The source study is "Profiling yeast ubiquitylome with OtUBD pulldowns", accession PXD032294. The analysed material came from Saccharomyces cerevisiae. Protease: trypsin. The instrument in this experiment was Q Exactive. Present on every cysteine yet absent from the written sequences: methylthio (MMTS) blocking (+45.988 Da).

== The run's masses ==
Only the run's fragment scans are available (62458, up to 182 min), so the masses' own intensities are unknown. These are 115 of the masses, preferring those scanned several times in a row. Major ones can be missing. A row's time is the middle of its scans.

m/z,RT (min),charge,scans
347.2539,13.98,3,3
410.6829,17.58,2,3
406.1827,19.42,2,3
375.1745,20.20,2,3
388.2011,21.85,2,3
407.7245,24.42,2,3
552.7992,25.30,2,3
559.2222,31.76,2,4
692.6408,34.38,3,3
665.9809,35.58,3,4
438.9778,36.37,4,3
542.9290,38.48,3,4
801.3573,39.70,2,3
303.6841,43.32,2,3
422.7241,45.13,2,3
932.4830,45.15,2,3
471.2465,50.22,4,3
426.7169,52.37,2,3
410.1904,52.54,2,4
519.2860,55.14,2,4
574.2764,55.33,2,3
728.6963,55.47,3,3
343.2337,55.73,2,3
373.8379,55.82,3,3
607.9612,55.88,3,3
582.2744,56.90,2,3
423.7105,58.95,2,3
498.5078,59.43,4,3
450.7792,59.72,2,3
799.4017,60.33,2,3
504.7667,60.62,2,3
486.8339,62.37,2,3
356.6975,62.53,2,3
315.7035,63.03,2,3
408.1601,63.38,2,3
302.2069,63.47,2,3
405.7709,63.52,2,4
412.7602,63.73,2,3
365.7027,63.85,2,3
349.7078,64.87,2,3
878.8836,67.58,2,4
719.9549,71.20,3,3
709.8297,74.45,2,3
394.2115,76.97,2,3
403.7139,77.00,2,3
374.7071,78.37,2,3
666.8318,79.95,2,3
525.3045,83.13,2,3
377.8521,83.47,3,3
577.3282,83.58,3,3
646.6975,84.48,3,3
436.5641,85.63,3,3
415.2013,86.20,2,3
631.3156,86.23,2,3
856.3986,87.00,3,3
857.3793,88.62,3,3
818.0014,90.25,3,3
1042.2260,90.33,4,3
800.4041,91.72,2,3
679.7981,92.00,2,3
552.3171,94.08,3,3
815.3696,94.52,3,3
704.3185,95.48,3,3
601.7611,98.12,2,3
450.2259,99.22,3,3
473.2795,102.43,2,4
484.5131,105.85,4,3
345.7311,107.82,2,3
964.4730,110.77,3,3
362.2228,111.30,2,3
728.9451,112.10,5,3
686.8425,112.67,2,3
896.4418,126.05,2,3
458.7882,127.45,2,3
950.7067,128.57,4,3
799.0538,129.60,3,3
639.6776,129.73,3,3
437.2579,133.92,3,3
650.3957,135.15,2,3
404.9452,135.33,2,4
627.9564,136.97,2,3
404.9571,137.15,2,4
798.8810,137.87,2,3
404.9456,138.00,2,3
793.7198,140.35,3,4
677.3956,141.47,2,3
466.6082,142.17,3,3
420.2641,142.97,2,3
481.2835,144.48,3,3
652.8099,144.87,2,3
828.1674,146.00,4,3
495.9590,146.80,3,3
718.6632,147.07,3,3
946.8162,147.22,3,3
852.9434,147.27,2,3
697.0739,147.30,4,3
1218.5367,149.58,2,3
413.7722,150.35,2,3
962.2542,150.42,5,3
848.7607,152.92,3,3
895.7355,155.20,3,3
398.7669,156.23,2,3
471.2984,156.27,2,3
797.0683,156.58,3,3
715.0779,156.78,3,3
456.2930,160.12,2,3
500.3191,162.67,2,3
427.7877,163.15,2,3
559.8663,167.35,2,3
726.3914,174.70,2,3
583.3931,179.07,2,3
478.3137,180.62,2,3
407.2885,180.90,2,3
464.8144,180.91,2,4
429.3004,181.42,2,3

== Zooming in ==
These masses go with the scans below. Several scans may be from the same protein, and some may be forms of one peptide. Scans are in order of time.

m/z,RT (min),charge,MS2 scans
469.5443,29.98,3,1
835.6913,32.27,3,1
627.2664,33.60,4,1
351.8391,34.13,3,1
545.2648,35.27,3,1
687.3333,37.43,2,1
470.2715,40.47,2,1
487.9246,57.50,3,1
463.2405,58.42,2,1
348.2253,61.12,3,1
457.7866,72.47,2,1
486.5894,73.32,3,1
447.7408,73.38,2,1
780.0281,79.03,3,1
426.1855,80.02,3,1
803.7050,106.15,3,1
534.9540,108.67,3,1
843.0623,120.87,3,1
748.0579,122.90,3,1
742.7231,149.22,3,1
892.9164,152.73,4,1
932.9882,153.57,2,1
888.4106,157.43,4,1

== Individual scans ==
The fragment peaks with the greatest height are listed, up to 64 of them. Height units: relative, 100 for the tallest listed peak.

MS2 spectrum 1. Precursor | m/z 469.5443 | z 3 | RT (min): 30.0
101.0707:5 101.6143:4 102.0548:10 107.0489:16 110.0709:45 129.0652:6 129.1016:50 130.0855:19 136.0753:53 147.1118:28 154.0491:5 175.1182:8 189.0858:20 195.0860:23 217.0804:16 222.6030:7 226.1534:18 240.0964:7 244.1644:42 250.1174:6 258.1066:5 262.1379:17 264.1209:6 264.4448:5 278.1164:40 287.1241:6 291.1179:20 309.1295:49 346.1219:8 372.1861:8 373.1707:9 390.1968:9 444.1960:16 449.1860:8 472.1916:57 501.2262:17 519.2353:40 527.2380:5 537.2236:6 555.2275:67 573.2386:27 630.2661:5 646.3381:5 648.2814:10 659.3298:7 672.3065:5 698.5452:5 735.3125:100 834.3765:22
Best candidate: HGNYTVSEEQDK
Posterior probability: 99%
Interpreted peaks: 101.07 is immonium Q; 102.05 is immonium E; 110.07 is immonium H; 129.10 is y1-H2O; 130.09 is y1-NH3; 136.08 is immonium Y; 147.11 is y1; 189.09 is int. SE-CO; 195.09 is b2; 217.08 is int. SE; 240.10 is int. EQ-H2O; 258.11 is int. EQ; 262.14 is y2; 278.12 is b5-H2O++; 287.12 is b5++; 291.12 is b3-H2O; 309.13 is b3; 346.12 is int. SEE; 372.19 is y3-H2O; 373.17 is y3-NH3; 390.20 is y3; 444.20 is a4; 472.19 is b4; 501.23 is y4-H2O; 519.24 is y4; 555.23 is b5-H2O; 573.24 is b5; 630.27 is y5-H2O; 648.28 is y5; 672.31 is b6; 735.31 is y6; 834.38 is y7

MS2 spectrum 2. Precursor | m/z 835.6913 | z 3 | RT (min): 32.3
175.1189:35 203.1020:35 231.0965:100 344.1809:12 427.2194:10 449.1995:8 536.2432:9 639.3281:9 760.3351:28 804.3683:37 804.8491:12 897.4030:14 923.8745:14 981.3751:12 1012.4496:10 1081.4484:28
Best candidate: TEITVDHTEEDSHNHQNNNDR
Posterior probability: 90%
Interpreted peaks: 175.12 is y1; 203.10 is a2; 231.10 is b2; 344.18 is b3; 427.22 is b4-H2O; 449.20 is y7++; 760.34 is y6; 804.85 is b14++; 897.40 is y7; 923.87 is y15++; 981.38 is y16++; 1081.45 is y18++

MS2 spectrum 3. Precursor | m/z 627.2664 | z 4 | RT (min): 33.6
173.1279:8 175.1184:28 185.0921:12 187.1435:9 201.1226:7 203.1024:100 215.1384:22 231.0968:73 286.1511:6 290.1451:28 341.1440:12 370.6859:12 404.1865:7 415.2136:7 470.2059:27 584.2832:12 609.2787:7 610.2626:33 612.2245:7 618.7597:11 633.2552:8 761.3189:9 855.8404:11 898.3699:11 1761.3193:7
Best candidate: TEITVDHTEEDSHNHQNN[+0.9840]NDR
Posterior probability: 45%
Next best: TEITVDHTEEDSHNHQNNN[+0.9840]DR (25%); TEITVDHTEEDSHNHQN[+0.9840]NNDR (15%)
Interpreted peaks under the best match: 173.13 is int. TV-CO; 175.12 is y1; 187.14 is int. IT-CO; 201.12 is int. TV; 203.10 is a2; 215.14 is int. IT; 231.10 is b2; 290.15 is y2; 404.19 is y3; 618.76 is y10++; 633.26 is y5; 761.32 is y6; 855.84 is y14++; 898.37 is y7

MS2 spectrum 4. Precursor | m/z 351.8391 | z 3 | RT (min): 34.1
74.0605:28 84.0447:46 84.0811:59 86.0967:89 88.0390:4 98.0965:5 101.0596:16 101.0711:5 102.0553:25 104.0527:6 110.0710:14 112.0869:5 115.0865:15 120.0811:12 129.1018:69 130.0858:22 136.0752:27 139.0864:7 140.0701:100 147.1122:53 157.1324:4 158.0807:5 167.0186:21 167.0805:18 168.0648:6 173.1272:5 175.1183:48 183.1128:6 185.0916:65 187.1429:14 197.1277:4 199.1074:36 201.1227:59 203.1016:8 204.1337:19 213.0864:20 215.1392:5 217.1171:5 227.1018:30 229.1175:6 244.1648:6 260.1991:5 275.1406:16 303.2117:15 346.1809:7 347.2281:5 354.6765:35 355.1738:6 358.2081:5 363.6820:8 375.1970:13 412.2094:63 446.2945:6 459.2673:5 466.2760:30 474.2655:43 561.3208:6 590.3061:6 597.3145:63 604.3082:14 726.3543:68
Best candidate: ETPEMYKR
Posterior probability: 99%
Interpreted peaks: 74.06 is immonium T; 84.04 is immonium E-H2O; 84.08 is immonium K-NH3; 102.06 is a1; 104.05 is immonium M; 112.09 is immonium R-NH3; 136.08 is immonium Y; 175.12 is y1; 203.10 is a2; 213.09 is b2-H2O; 275.14 is y6+++; 303.21 is y2; 354.68 is y5-H2O++; 355.17 is y5-NH3++; 363.68 is y5++; 412.21 is y6++; 466.28 is y3; 597.31 is y4; 726.35 is y5

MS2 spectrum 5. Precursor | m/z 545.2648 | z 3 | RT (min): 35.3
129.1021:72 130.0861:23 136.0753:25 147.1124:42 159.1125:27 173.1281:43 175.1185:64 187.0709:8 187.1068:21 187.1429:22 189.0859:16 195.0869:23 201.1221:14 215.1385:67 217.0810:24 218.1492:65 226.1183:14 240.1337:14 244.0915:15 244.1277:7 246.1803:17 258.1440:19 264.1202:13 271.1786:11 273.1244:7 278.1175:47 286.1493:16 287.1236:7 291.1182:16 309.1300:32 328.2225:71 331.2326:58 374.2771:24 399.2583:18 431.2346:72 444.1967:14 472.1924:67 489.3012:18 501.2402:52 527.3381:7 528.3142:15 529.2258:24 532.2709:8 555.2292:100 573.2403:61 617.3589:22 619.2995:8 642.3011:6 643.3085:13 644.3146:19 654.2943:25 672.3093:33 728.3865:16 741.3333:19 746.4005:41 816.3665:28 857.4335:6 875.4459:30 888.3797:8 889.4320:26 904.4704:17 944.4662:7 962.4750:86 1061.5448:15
Against scan 1, this peptide measures about 227.16 Da heavier. Recurring here: that scan's b2, b3, b4, b5, b5++, b6 and y1. Moved by the same mass: scan 1's y2 to 489.30 (y4 here), y3 to 617.36 (y5 here), y4 to 746.40 (y6 here), y5 to 875.45 (y7 here), y6 to 962.48 (y8 here).
Best candidate: HGNYTVSEEQDKVK
Posterior probability: 99%
Interpreted peaks: 129.10 is y1-H2O; 130.09 is y1-NH3; 136.08 is immonium Y; 147.11 is y1; 159.11 is int. VS-CO; 173.13 is int. TV-CO; 187.11 is int. VS; 189.09 is int. SE-CO; 195.09 is b2; 201.12 is int. TV; 217.08 is int. SE; 244.09 is int. QD; 244.13 is int. DK; 246.18 is y2; 278.12 is b5-H2O++; 287.12 is b5++; 291.12 is b3-H2O; 309.13 is b3; 374.28 is y3; 444.20 is a4; 472.19 is b4; 489.30 is y4; 555.23 is b5-H2O; 573.24 is b5; 617.36 is y5; 644.31 is a6; 654.29 is b6-H2O; 672.31 is b6; 728.39 is y6-H2O; 741.33 is b7-H2O; 746.40 is y6; 857.43 is y7-H2O; 875.45 is y7; 888.38 is b8; 944.47 is y8-H2O; 962.48 is y8; 1061.54 is y9

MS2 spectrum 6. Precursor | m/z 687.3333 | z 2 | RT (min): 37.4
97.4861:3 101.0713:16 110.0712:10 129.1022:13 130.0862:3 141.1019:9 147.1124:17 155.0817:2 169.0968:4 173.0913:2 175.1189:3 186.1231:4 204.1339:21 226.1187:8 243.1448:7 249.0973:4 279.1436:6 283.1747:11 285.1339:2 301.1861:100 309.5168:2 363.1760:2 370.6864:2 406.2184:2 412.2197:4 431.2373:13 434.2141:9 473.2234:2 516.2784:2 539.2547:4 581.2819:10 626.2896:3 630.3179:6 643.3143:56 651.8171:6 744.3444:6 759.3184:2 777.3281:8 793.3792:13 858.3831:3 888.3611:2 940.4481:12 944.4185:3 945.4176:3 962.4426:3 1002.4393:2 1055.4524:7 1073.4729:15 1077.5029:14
Best candidate: APQHFYNSQPGK
Posterior probability: 99%
Interpreted peaks: 101.07 is immonium Q; 110.07 is immonium H; 129.10 is y1-H2O; 130.09 is y1-NH3; 141.10 is a2; 147.11 is y1; 155.08 is int. PG; 169.10 is b2; 186.12 is y2-H2O; 204.13 is y2; 226.12 is int. PQ; 279.14 is b3-H2O; 283.17 is y3-H2O; 285.13 is int. HF; 301.19 is y3; 363.18 is int. PQH; 406.22 is a4; 412.22 is y4-NH3; 434.21 is b4; 516.28 is y5; 539.25 is y9++; 581.28 is b5; 630.32 is y6; 651.82 is y11++; 744.34 is b6; 793.38 is y7; 858.38 is b7; 940.45 is y8; 945.42 is b8; 1073.47 is b9; 1077.50 is y9

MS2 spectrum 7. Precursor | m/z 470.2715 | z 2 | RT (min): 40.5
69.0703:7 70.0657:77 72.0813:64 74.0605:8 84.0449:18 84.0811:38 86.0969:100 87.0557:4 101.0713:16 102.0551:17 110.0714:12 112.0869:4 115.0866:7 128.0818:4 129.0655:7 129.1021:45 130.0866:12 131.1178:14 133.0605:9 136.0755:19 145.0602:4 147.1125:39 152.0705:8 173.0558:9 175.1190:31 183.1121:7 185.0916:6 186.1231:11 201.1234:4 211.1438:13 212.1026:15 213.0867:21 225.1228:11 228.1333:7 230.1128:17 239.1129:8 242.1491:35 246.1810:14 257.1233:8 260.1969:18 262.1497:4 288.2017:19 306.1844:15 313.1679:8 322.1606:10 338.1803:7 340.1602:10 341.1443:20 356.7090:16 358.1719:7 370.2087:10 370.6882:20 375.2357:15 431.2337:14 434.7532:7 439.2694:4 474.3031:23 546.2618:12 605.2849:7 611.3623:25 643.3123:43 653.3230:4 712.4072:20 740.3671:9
Best candidate: AGVTHVLSR
Posterior probability: 99%
Interpreted peaks: 72.08 is immonium V; 74.06 is immonium T; 86.10 is immonium L/I; 101.07 is a2; 110.07 is immonium H; 112.09 is immonium R-NH3; 129.07 is b2; 175.12 is y1; 228.13 is b3; 262.15 is y2; 306.18 is y5++; 338.18 is int. VTH; 356.71 is y6++; 375.24 is y3; 434.75 is y8++; 474.30 is y4; 611.36 is y5; 712.41 is y6

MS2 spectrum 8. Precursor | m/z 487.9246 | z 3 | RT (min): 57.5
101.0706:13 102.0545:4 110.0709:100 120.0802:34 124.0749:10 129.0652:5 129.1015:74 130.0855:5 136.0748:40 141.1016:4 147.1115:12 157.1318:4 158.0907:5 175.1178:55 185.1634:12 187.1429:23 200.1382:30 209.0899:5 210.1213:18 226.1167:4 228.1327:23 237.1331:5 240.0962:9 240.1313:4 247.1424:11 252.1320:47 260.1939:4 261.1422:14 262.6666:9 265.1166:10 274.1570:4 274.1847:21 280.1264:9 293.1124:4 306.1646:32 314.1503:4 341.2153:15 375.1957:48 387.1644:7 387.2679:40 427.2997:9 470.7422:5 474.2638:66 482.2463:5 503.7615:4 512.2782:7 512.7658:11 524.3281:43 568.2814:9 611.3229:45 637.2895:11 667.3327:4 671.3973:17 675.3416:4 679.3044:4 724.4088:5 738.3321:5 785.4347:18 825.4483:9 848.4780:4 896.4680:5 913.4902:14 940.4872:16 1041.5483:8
Best candidate: KYEQQNFHLVR
Posterior probability: 99%
Interpreted peaks: 101.07 is immonium Q; 102.05 is immonium E; 110.07 is immonium H; 120.08 is immonium F; 136.07 is immonium Y; 158.09 is y1-NH3; 175.12 is y1; 262.67 is y4++; 274.16 is b2-H2O; 274.18 is y2; 387.27 is y3; 482.25 is prec-NH3+++; 512.77 is y8-NH3++; 524.33 is y4; 667.33 is y10++; 671.40 is y5; 785.43 is y6; 896.47 is y7-NH3; 913.49 is y7; 1041.55 is y8

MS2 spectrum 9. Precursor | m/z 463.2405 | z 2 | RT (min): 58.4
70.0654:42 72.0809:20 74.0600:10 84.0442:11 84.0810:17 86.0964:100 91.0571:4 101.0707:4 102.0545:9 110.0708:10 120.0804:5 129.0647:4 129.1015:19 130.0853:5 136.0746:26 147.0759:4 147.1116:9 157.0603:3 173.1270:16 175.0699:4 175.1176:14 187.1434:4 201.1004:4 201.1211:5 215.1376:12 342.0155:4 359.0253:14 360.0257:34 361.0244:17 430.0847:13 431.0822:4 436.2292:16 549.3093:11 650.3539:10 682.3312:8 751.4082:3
Best candidate: SSTTLFNR
Posterior probability: 99%
Interpreted peaks: 74.06 is immonium T; 86.10 is immonium L/I; 120.08 is immonium F; 147.08 is a2; 157.06 is b2-H2O; 175.07 is b2; 175.12 is y1; 436.23 is y3; 549.31 is y4; 650.35 is y5; 751.41 is y6

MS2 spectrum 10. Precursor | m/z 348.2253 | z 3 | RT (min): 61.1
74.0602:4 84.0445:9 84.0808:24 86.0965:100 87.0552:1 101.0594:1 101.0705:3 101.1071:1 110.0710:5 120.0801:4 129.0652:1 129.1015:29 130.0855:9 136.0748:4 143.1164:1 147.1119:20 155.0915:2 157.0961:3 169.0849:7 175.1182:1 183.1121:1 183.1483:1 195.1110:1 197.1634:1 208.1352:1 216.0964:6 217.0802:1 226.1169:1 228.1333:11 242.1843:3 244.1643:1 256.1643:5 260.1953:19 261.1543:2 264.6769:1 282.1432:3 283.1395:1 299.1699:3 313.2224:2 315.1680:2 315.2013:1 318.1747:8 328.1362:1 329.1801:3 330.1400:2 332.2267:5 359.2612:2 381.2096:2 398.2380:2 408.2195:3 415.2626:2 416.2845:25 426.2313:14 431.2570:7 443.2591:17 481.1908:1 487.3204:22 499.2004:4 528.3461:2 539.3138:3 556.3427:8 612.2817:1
Best candidate: KVSQIAGVLK
Posterior probability: 99%
Interpreted peaks: 74.06 is y1++; 84.04 is immonium Q-NH3; 84.08 is immonium K-NH3; 86.10 is immonium L/I; 101.07 is immonium Q; 101.11 is a1; 129.07 is int. AG; 129.10 is y1-H2O; 130.09 is y1-NH3; 147.11 is y1; 157.10 is int. GV; 216.10 is int. SQ; 228.13 is int. AGV; 242.18 is y2-H2O; 244.16 is y5++; 260.20 is y2; 315.20 is b3; 329.18 is int. SQI; 359.26 is y3; 415.26 is a4; 416.28 is y4; 426.23 is b4-NH3; 443.26 is b4; 487.32 is y5; 528.35 is a5; 539.31 is b5-NH3; 556.34 is b5

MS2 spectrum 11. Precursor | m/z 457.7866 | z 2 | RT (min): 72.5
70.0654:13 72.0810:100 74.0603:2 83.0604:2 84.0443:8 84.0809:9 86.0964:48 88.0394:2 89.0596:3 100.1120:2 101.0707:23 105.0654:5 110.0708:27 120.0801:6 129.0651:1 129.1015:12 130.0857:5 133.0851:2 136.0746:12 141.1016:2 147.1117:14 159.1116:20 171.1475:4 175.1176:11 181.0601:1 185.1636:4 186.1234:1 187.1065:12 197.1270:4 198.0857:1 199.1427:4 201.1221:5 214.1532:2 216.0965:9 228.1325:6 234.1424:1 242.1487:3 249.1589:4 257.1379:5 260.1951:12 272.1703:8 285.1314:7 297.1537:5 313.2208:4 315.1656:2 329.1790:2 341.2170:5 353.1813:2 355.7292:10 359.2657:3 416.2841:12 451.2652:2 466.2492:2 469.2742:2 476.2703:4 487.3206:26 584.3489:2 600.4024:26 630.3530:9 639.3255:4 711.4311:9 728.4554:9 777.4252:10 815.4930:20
Against scan 10, the neutral mass is about 128.10 Da lighter. The peaks in common include scan 10's y1, y2, y3, y4 and y5. Shifted by that mass: that scan's b3 to 187.11 (b2 here), b4 to 315.17 (b3 here).
Best candidate: VSQIAGVLK
Posterior probability: 99%
Interpreted peaks: 72.08 is immonium V; 84.04 is immonium Q-NH3; 84.08 is immonium K-NH3; 86.10 is immonium L/I; 101.07 is immonium Q; 129.07 is int. AG; 129.10 is y1-H2O; 130.09 is y1-NH3; 147.11 is y1; 159.11 is a2; 187.11 is b2; 198.09 is int. SQ-H2O; 214.15 is int. QI-CO; 216.10 is int. SQ; 228.13 is int. AGV; 242.15 is int. QI; 260.20 is y2; 297.15 is b3-H2O; 315.17 is b3; 329.18 is int. SQI; 341.22 is int. IAGV; 359.27 is y3; 416.28 is y4; 487.32 is y5; 600.40 is y6; 711.43 is y7-NH3; 728.46 is y7; 815.49 is y8

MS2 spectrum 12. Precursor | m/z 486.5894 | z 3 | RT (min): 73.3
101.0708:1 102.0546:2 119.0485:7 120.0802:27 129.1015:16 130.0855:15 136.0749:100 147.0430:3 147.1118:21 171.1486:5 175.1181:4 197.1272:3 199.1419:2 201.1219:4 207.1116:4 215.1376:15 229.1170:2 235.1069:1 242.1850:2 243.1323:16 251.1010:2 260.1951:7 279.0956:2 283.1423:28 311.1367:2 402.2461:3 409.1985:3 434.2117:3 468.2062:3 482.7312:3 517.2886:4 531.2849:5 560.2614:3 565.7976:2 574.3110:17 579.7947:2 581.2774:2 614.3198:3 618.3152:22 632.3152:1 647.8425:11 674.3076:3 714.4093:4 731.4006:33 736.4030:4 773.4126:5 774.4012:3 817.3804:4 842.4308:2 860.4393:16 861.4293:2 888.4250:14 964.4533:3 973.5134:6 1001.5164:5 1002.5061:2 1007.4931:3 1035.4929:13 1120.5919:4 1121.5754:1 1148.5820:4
Best candidate: YFNYRPTNAAIK
Posterior probability: 99%
Interpreted peaks: 120.08 is immonium F; 129.10 is y1-H2O; 130.09 is y1-NH3; 136.07 is immonium Y; 147.11 is y1; 242.19 is y2-H2O; 260.20 is y2; 283.14 is a2; 311.14 is b2; 434.21 is int. NYR; 517.29 is y9++; 565.80 is y10-NH3++; 574.31 is y10++; 581.28 is int. FNYR; 647.84 is y11++; 714.41 is y7
Likely also present: IEISELNR (2+), giving 175.12 is y1; 243.13 is b2; 402.25 is y3; 531.28 is y4; 618.32 is y5; 731.40 is y6; 860.44 is y7

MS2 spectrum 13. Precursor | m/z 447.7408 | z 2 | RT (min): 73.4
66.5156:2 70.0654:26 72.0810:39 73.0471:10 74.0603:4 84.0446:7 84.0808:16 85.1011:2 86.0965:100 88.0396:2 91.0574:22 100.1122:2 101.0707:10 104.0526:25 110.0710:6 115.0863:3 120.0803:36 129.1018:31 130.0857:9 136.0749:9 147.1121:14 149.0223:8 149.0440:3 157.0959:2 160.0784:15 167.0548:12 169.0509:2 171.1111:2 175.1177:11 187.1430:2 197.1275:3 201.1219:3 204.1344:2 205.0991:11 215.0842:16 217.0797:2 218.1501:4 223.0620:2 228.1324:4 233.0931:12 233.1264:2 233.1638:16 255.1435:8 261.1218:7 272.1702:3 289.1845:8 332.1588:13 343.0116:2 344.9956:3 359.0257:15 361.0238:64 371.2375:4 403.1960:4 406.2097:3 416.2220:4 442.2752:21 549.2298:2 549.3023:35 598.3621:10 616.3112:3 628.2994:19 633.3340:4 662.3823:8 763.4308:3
Best candidate: MTIPYAAK
Posterior probability: 99%
Interpreted peaks: 70.07 is immonium P; 74.06 is immonium T; 84.08 is immonium K-NH3; 86.10 is immonium L/I; 104.05 is immonium M; 129.10 is y1-H2O; 130.09 is y1-NH3; 136.07 is immonium Y; 147.11 is y1; 201.12 is y2-NH3; 205.10 is a2; 215.08 is b2-H2O; 218.15 is y2; 233.09 is b2; 289.18 is y3; 332.16 is int. PYA; 403.20 is int. PYAA; 549.30 is y5; 662.38 is y6; 763.43 is y7

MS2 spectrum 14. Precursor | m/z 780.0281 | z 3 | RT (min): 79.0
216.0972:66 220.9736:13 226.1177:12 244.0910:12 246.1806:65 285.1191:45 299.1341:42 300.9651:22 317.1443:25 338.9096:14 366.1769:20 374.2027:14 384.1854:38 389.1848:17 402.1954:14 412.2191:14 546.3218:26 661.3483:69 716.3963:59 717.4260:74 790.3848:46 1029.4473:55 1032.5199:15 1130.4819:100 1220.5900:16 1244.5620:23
Best candidate: SAGSVIEQDGSSGMEIEN[+0.9840]GKDVK
Posterior probability: 90%
Interpreted peaks: 216.10 is b3; 244.09 is int. QD; 246.18 is y2; 285.12 is b4-H2O; 374.20 is a5; 384.19 is b5-H2O; 402.20 is b5; 546.32 is y5; 661.35 is y6; 790.38 is y7; 1032.52 is y9; 1220.59 is y11

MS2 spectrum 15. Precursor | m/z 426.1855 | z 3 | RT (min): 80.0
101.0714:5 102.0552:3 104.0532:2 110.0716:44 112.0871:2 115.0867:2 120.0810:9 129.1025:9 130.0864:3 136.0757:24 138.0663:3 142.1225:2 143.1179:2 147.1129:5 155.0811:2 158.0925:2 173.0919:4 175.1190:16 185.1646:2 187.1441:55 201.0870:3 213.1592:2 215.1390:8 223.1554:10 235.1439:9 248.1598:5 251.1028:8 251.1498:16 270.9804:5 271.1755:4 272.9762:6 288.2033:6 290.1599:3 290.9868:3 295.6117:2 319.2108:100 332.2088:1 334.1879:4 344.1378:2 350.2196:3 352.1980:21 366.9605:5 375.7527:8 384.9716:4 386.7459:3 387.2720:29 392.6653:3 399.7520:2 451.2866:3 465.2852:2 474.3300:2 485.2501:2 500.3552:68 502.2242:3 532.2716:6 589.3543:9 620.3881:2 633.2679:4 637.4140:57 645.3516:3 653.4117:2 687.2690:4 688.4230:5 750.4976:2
Best candidate: DYLTPPHECR
Posterior probability: 90%
Interpreted peaks: 102.06 is immonium E; 110.07 is immonium H; 112.09 is immonium R-NH3; 136.08 is immonium Y; 158.09 is y1-NH3; 175.12 is y1; 251.10 is a2; 295.61 is y4++; 344.14 is y5++; 392.67 is y6++; 687.27 is y5

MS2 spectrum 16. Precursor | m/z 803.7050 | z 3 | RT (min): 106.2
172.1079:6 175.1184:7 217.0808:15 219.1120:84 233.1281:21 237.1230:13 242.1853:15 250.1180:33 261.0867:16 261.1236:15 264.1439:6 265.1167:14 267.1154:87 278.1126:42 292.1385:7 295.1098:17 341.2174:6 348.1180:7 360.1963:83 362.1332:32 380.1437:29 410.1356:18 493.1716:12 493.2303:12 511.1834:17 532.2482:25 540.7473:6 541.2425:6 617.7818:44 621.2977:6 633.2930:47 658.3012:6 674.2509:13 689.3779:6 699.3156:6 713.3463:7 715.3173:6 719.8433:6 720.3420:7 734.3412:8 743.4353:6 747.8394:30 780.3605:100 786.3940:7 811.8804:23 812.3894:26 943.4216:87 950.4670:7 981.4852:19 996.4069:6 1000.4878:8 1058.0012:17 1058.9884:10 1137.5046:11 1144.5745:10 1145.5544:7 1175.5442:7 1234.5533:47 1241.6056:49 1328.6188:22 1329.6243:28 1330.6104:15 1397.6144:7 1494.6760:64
Best candidate: YMDTYLKPYPGHYFTGDGAGR
Posterior probability: 99%
Interpreted peaks: 175.12 is y1; 217.08 is int. DT; 233.13 is int. PY-CO; 237.12 is int. TY-CO; 242.19 is int. LK; 261.12 is int. PY; 265.12 is int. TY; 267.12 is a2; 292.14 is int. PGH; 295.11 is b2; 360.20 is y4; 362.13 is int. DTY-H2O; 380.14 is int. DTY; 410.14 is b3; 493.17 is b4-H2O; 493.23 is int. DTYL; 511.18 is b4; 532.25 is y6; 540.75 is y10++; 617.78 is y12++; 633.29 is y7; 674.25 is b5; 699.32 is y13++; 715.32 is int. PYPGHY; 747.84 is y14++; 780.36 is y8; 811.88 is y15++; 812.39 is y15++ isotope; 943.42 is y9; 1000.49 is y18++; 1058.00 is y19++; 1137.50 is y11; 1175.54 is b9; 1234.55 is y12; 1329.62 is b11; 1397.61 is y13; 1494.68 is y14

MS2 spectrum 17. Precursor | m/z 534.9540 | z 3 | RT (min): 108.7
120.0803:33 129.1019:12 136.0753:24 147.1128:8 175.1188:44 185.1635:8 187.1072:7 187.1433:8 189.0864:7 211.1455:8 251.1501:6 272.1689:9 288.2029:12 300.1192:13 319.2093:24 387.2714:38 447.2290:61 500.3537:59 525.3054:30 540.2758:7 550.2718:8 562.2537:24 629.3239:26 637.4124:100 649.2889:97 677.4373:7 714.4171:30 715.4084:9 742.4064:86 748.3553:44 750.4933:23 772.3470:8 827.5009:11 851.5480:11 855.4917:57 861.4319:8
Best candidate: ICRPLIIVSDGQSR
Posterior probability: 99%
Interpreted peaks: 175.12 is y1; 187.11 is int. VS; 447.23 is y4; 562.25 is y5; 629.32 is b5; 649.29 is y6; 714.42 is a6; 742.41 is b6; 748.36 is y7; 827.50 is a7; 855.49 is b7; 861.43 is y8

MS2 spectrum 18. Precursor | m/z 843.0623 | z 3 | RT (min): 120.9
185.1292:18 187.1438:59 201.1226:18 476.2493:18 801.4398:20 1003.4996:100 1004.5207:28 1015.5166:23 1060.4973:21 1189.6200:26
Best candidate: GPEPSHIDQVMM[+15.9949]SVSDNDQALIK
Posterior probability: 30%
Next best: GPEPSHIDQVM[+15.9949]MSVSDNDQALIK (25%); anything else (45%)
Interpreted peaks under the best match: 185.13 is int. AL; 187.14 is y3++; 801.44 is y7; 1003.50 is y9; 1060.50 is b10

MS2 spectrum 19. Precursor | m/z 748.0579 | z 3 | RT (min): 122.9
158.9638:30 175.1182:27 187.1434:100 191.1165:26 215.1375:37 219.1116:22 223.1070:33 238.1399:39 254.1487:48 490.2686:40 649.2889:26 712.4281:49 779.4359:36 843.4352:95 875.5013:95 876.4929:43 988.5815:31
Best candidate: RIDTLLYLM[+15.9949]TYPQQPM[+15.9949]VK
Posterior probability: 90%
Interpreted peaks: 490.27 is y4; 712.43 is b6; 779.44 is y7-CH4SO; 843.44 is y7; 875.50 is b7; 988.58 is b8

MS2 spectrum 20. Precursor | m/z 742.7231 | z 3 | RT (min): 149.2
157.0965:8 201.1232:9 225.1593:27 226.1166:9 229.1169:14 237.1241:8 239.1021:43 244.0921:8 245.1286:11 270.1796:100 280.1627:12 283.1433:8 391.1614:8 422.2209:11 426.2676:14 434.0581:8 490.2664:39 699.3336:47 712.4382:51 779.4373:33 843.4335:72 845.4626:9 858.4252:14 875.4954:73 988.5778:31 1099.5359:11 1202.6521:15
Relative to scan 19, the neutral mass is about 16.00 Da lighter. Recurring here: that scan's b6, b7, b8, y4 and y7.
Best candidate: RIDTLLYLMTYPQQPM[+15.9949]VK
Posterior probability: 90%
Interpreted peaks: 201.12 is int. ID-CO; 226.12 is int. PQ; 229.12 is int. ID; 237.12 is y4-NH3++; 245.13 is int. LM; 422.22 is y7++; 426.27 is y4-CH4SO; 490.27 is y4; 712.44 is b6; 779.44 is y7-CH4SO; 843.43 is y7; 875.50 is b7; 988.58 is b8; 1202.65 is b10-H2O

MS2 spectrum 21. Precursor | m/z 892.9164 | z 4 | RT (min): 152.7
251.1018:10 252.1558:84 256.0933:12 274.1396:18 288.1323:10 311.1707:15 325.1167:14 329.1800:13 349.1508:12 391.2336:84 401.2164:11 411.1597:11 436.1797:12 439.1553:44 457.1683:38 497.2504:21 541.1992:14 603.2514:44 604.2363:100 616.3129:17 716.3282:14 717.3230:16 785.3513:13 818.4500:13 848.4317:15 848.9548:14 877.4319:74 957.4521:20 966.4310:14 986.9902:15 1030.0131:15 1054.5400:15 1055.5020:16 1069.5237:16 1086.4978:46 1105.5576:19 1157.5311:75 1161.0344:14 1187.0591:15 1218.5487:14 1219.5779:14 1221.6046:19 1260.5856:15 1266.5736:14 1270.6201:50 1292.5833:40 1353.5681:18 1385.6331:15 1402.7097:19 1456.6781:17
Best candidate: QGSSNFISYFDDM[+15.9949]SFEHRPSILDGSVNEPFK at M+2
Posterior probability: 90%
Interpreted peaks: 251.10 is int. SY; 256.09 is b3-NH3; 391.23 is y3; 436.18 is int. SSNF; 457.17 is b5-NH3; 603.25 is b6-H2O; 604.24 is b6-NH3; 616.31 is y5-H2O; 716.33 is b7-H2O; 717.32 is b7-NH3; 848.43 is y15++; 877.43 is y8; 966.43 is b9-H2O; 1030.01 is y18++; 1105.56 is y10; 1161.03 is y20++; 1218.55 is y21++; 1402.71 is y13

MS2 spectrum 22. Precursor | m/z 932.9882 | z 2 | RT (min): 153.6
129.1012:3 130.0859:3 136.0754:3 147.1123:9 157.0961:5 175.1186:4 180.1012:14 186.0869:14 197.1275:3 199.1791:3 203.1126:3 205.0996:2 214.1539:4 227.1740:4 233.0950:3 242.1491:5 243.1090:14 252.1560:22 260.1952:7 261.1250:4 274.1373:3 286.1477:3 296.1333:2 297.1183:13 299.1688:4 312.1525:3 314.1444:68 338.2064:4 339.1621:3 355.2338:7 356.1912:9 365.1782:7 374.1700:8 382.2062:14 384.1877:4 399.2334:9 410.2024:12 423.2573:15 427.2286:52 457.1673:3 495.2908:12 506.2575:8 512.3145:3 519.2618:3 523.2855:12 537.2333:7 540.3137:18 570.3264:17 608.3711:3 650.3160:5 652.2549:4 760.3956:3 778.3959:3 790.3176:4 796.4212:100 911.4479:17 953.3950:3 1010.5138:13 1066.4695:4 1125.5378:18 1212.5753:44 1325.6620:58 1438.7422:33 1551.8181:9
Best candidate: ANQLILSDVDPEFYLK
Posterior probability: 99%
Interpreted peaks: 129.10 is y1-H2O; 130.09 is y1-NH3; 136.08 is immonium Y; 147.11 is y1; 186.09 is b2; 199.18 is int. LI-CO; 214.15 is int. QL-CO; 227.17 is int. LI; 242.15 is int. QL; 243.11 is int. NQ; 260.20 is y2; 286.15 is a3; 296.13 is b3-H2O; 297.12 is b3-NH3; 312.15 is int. VDP; 314.14 is b3; 355.23 is int. QLI; 356.19 is int. NQL; 374.17 is int. PEF; 399.23 is a4; 410.20 is b4-NH3; 423.26 is y3; 427.23 is b4; 512.31 is a5; 523.29 is b5-NH3; 537.23 is int. PEFY; 540.31 is b5; 570.33 is y4; 650.32 is int. PEFYL; 796.42 is y6; 911.45 is y7; 1010.51 is y8; 1125.54 is y9; 1212.58 is y10; 1325.66 is y11; 1438.74 is y12; 1551.82 is y13

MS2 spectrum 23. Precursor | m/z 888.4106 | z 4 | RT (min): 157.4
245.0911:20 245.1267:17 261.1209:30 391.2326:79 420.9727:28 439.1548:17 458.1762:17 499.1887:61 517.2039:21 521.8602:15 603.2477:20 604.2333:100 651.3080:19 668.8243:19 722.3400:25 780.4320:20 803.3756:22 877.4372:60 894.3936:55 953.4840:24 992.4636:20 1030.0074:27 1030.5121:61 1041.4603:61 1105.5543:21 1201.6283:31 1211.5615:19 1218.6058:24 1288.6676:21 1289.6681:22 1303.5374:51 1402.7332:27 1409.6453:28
Best candidate: QGSSNFISYFDDMSFEHRPSILDGSVNEPFK
Posterior probability: 60%
Next best: anything else (40%)
Interpreted peaks: 245.13 is a3; 391.23 is y3; 603.25 is b6-H2O; 604.23 is b6-NH3; 803.38 is b8-H2O; 877.44 is y8; 992.46 is y9; 1030.01 is y18++; 1030.51 is y18++ isotope; 1105.55 is y10; 1201.63 is y11-NH3; 1288.67 is y12-NH3; 1289.67 is y12-NH3 isotope; 1402.73 is y13; 1409.65 is b25++

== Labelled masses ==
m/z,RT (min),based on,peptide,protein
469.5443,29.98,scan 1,HGNYTVSEEQDK,SMF1
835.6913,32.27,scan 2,TEITVDHTEEDSHNHQNNNDR,SMF1
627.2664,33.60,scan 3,TEITVDHTEEDSHNHQNN[+0.9840]NDR (site uncertain),SMF1
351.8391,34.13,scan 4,ETPEMYKR,DCS1
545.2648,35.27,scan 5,HGNYTVSEEQDKVK,SMF1
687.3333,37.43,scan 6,APQHFYNSQPGK,ACS2
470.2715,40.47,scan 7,AGVTHVLSR,RET1
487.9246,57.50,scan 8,KYEQQNFHLVR,DCS1
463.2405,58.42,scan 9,SSTTLFNR,THG1
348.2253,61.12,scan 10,KVSQIAGVLK,ACS2
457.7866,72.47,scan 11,VSQIAGVLK,ACS2
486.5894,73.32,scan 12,YFNYRPTNAAIK,SMF1
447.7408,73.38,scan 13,MTIPYAAK,RET1
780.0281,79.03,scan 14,SAGSVIEQDGSSGMEIEN[+0.9840]GKDVK,SMF1
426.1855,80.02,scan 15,DYLTPPHECR,RET1
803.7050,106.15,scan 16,YMDTYLKPYPGHYFTGDGAGR,ACS2
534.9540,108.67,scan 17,ICRPLIIVSDGQSR,RET1
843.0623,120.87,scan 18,GPEPSHIDQVMM[+15.9949]SVSDNDQALIK (only a guess),"RET1, if the peptide is right"
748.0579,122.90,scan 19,RIDTLLYLM[+15.9949]TYPQQPM[+15.9949]VK,RET1
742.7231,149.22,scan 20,RIDTLLYLMTYPQQPM[+15.9949]VK,RET1
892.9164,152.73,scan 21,QGSSNFISYFDDM[+15.9949]SFEHRPSILDGSVNEPFK at M+2,ARE2
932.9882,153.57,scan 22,ANQLILSDVDPEFYLK,RET1
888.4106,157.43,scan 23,QGSSNFISYFDDMSFEHRPSILDGSVNEPFK (uncertain),"ARE2, if the peptide is right"

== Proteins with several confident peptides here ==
- Scans 1, 2, 3, 5, 12 and 14: 5 peptides of Manganese transporter SMF1 (SMF1, P38925). These scans cover residues 298-311, 324-335 and 492-535 of its 575 residues.
- Scans 4 and 8: 2 peptides of m7GpppX diphosphatase (DCS1, Q06151). These scans cover residues 126-144 of its 350 residues.
- Scans 6, 10, 11 and 16: 4 peptides of Acetyl-coenzyme A synthetase 2 (ACS2, P52910). These scans cover residues 20-31, 131-140 and 500-520 of its 683 residues.
- Scans 7, 13, 15, 17, 19, 20 and 22: 6 peptides of DNA-directed RNA polymerase III subunit RPC2 (RET1, P22276). These scans cover residues 79-94, 110-119, 452-460, 608-621, 720-737 and 1119-1126 of its 1149 residues. Scan 18 may belong here too.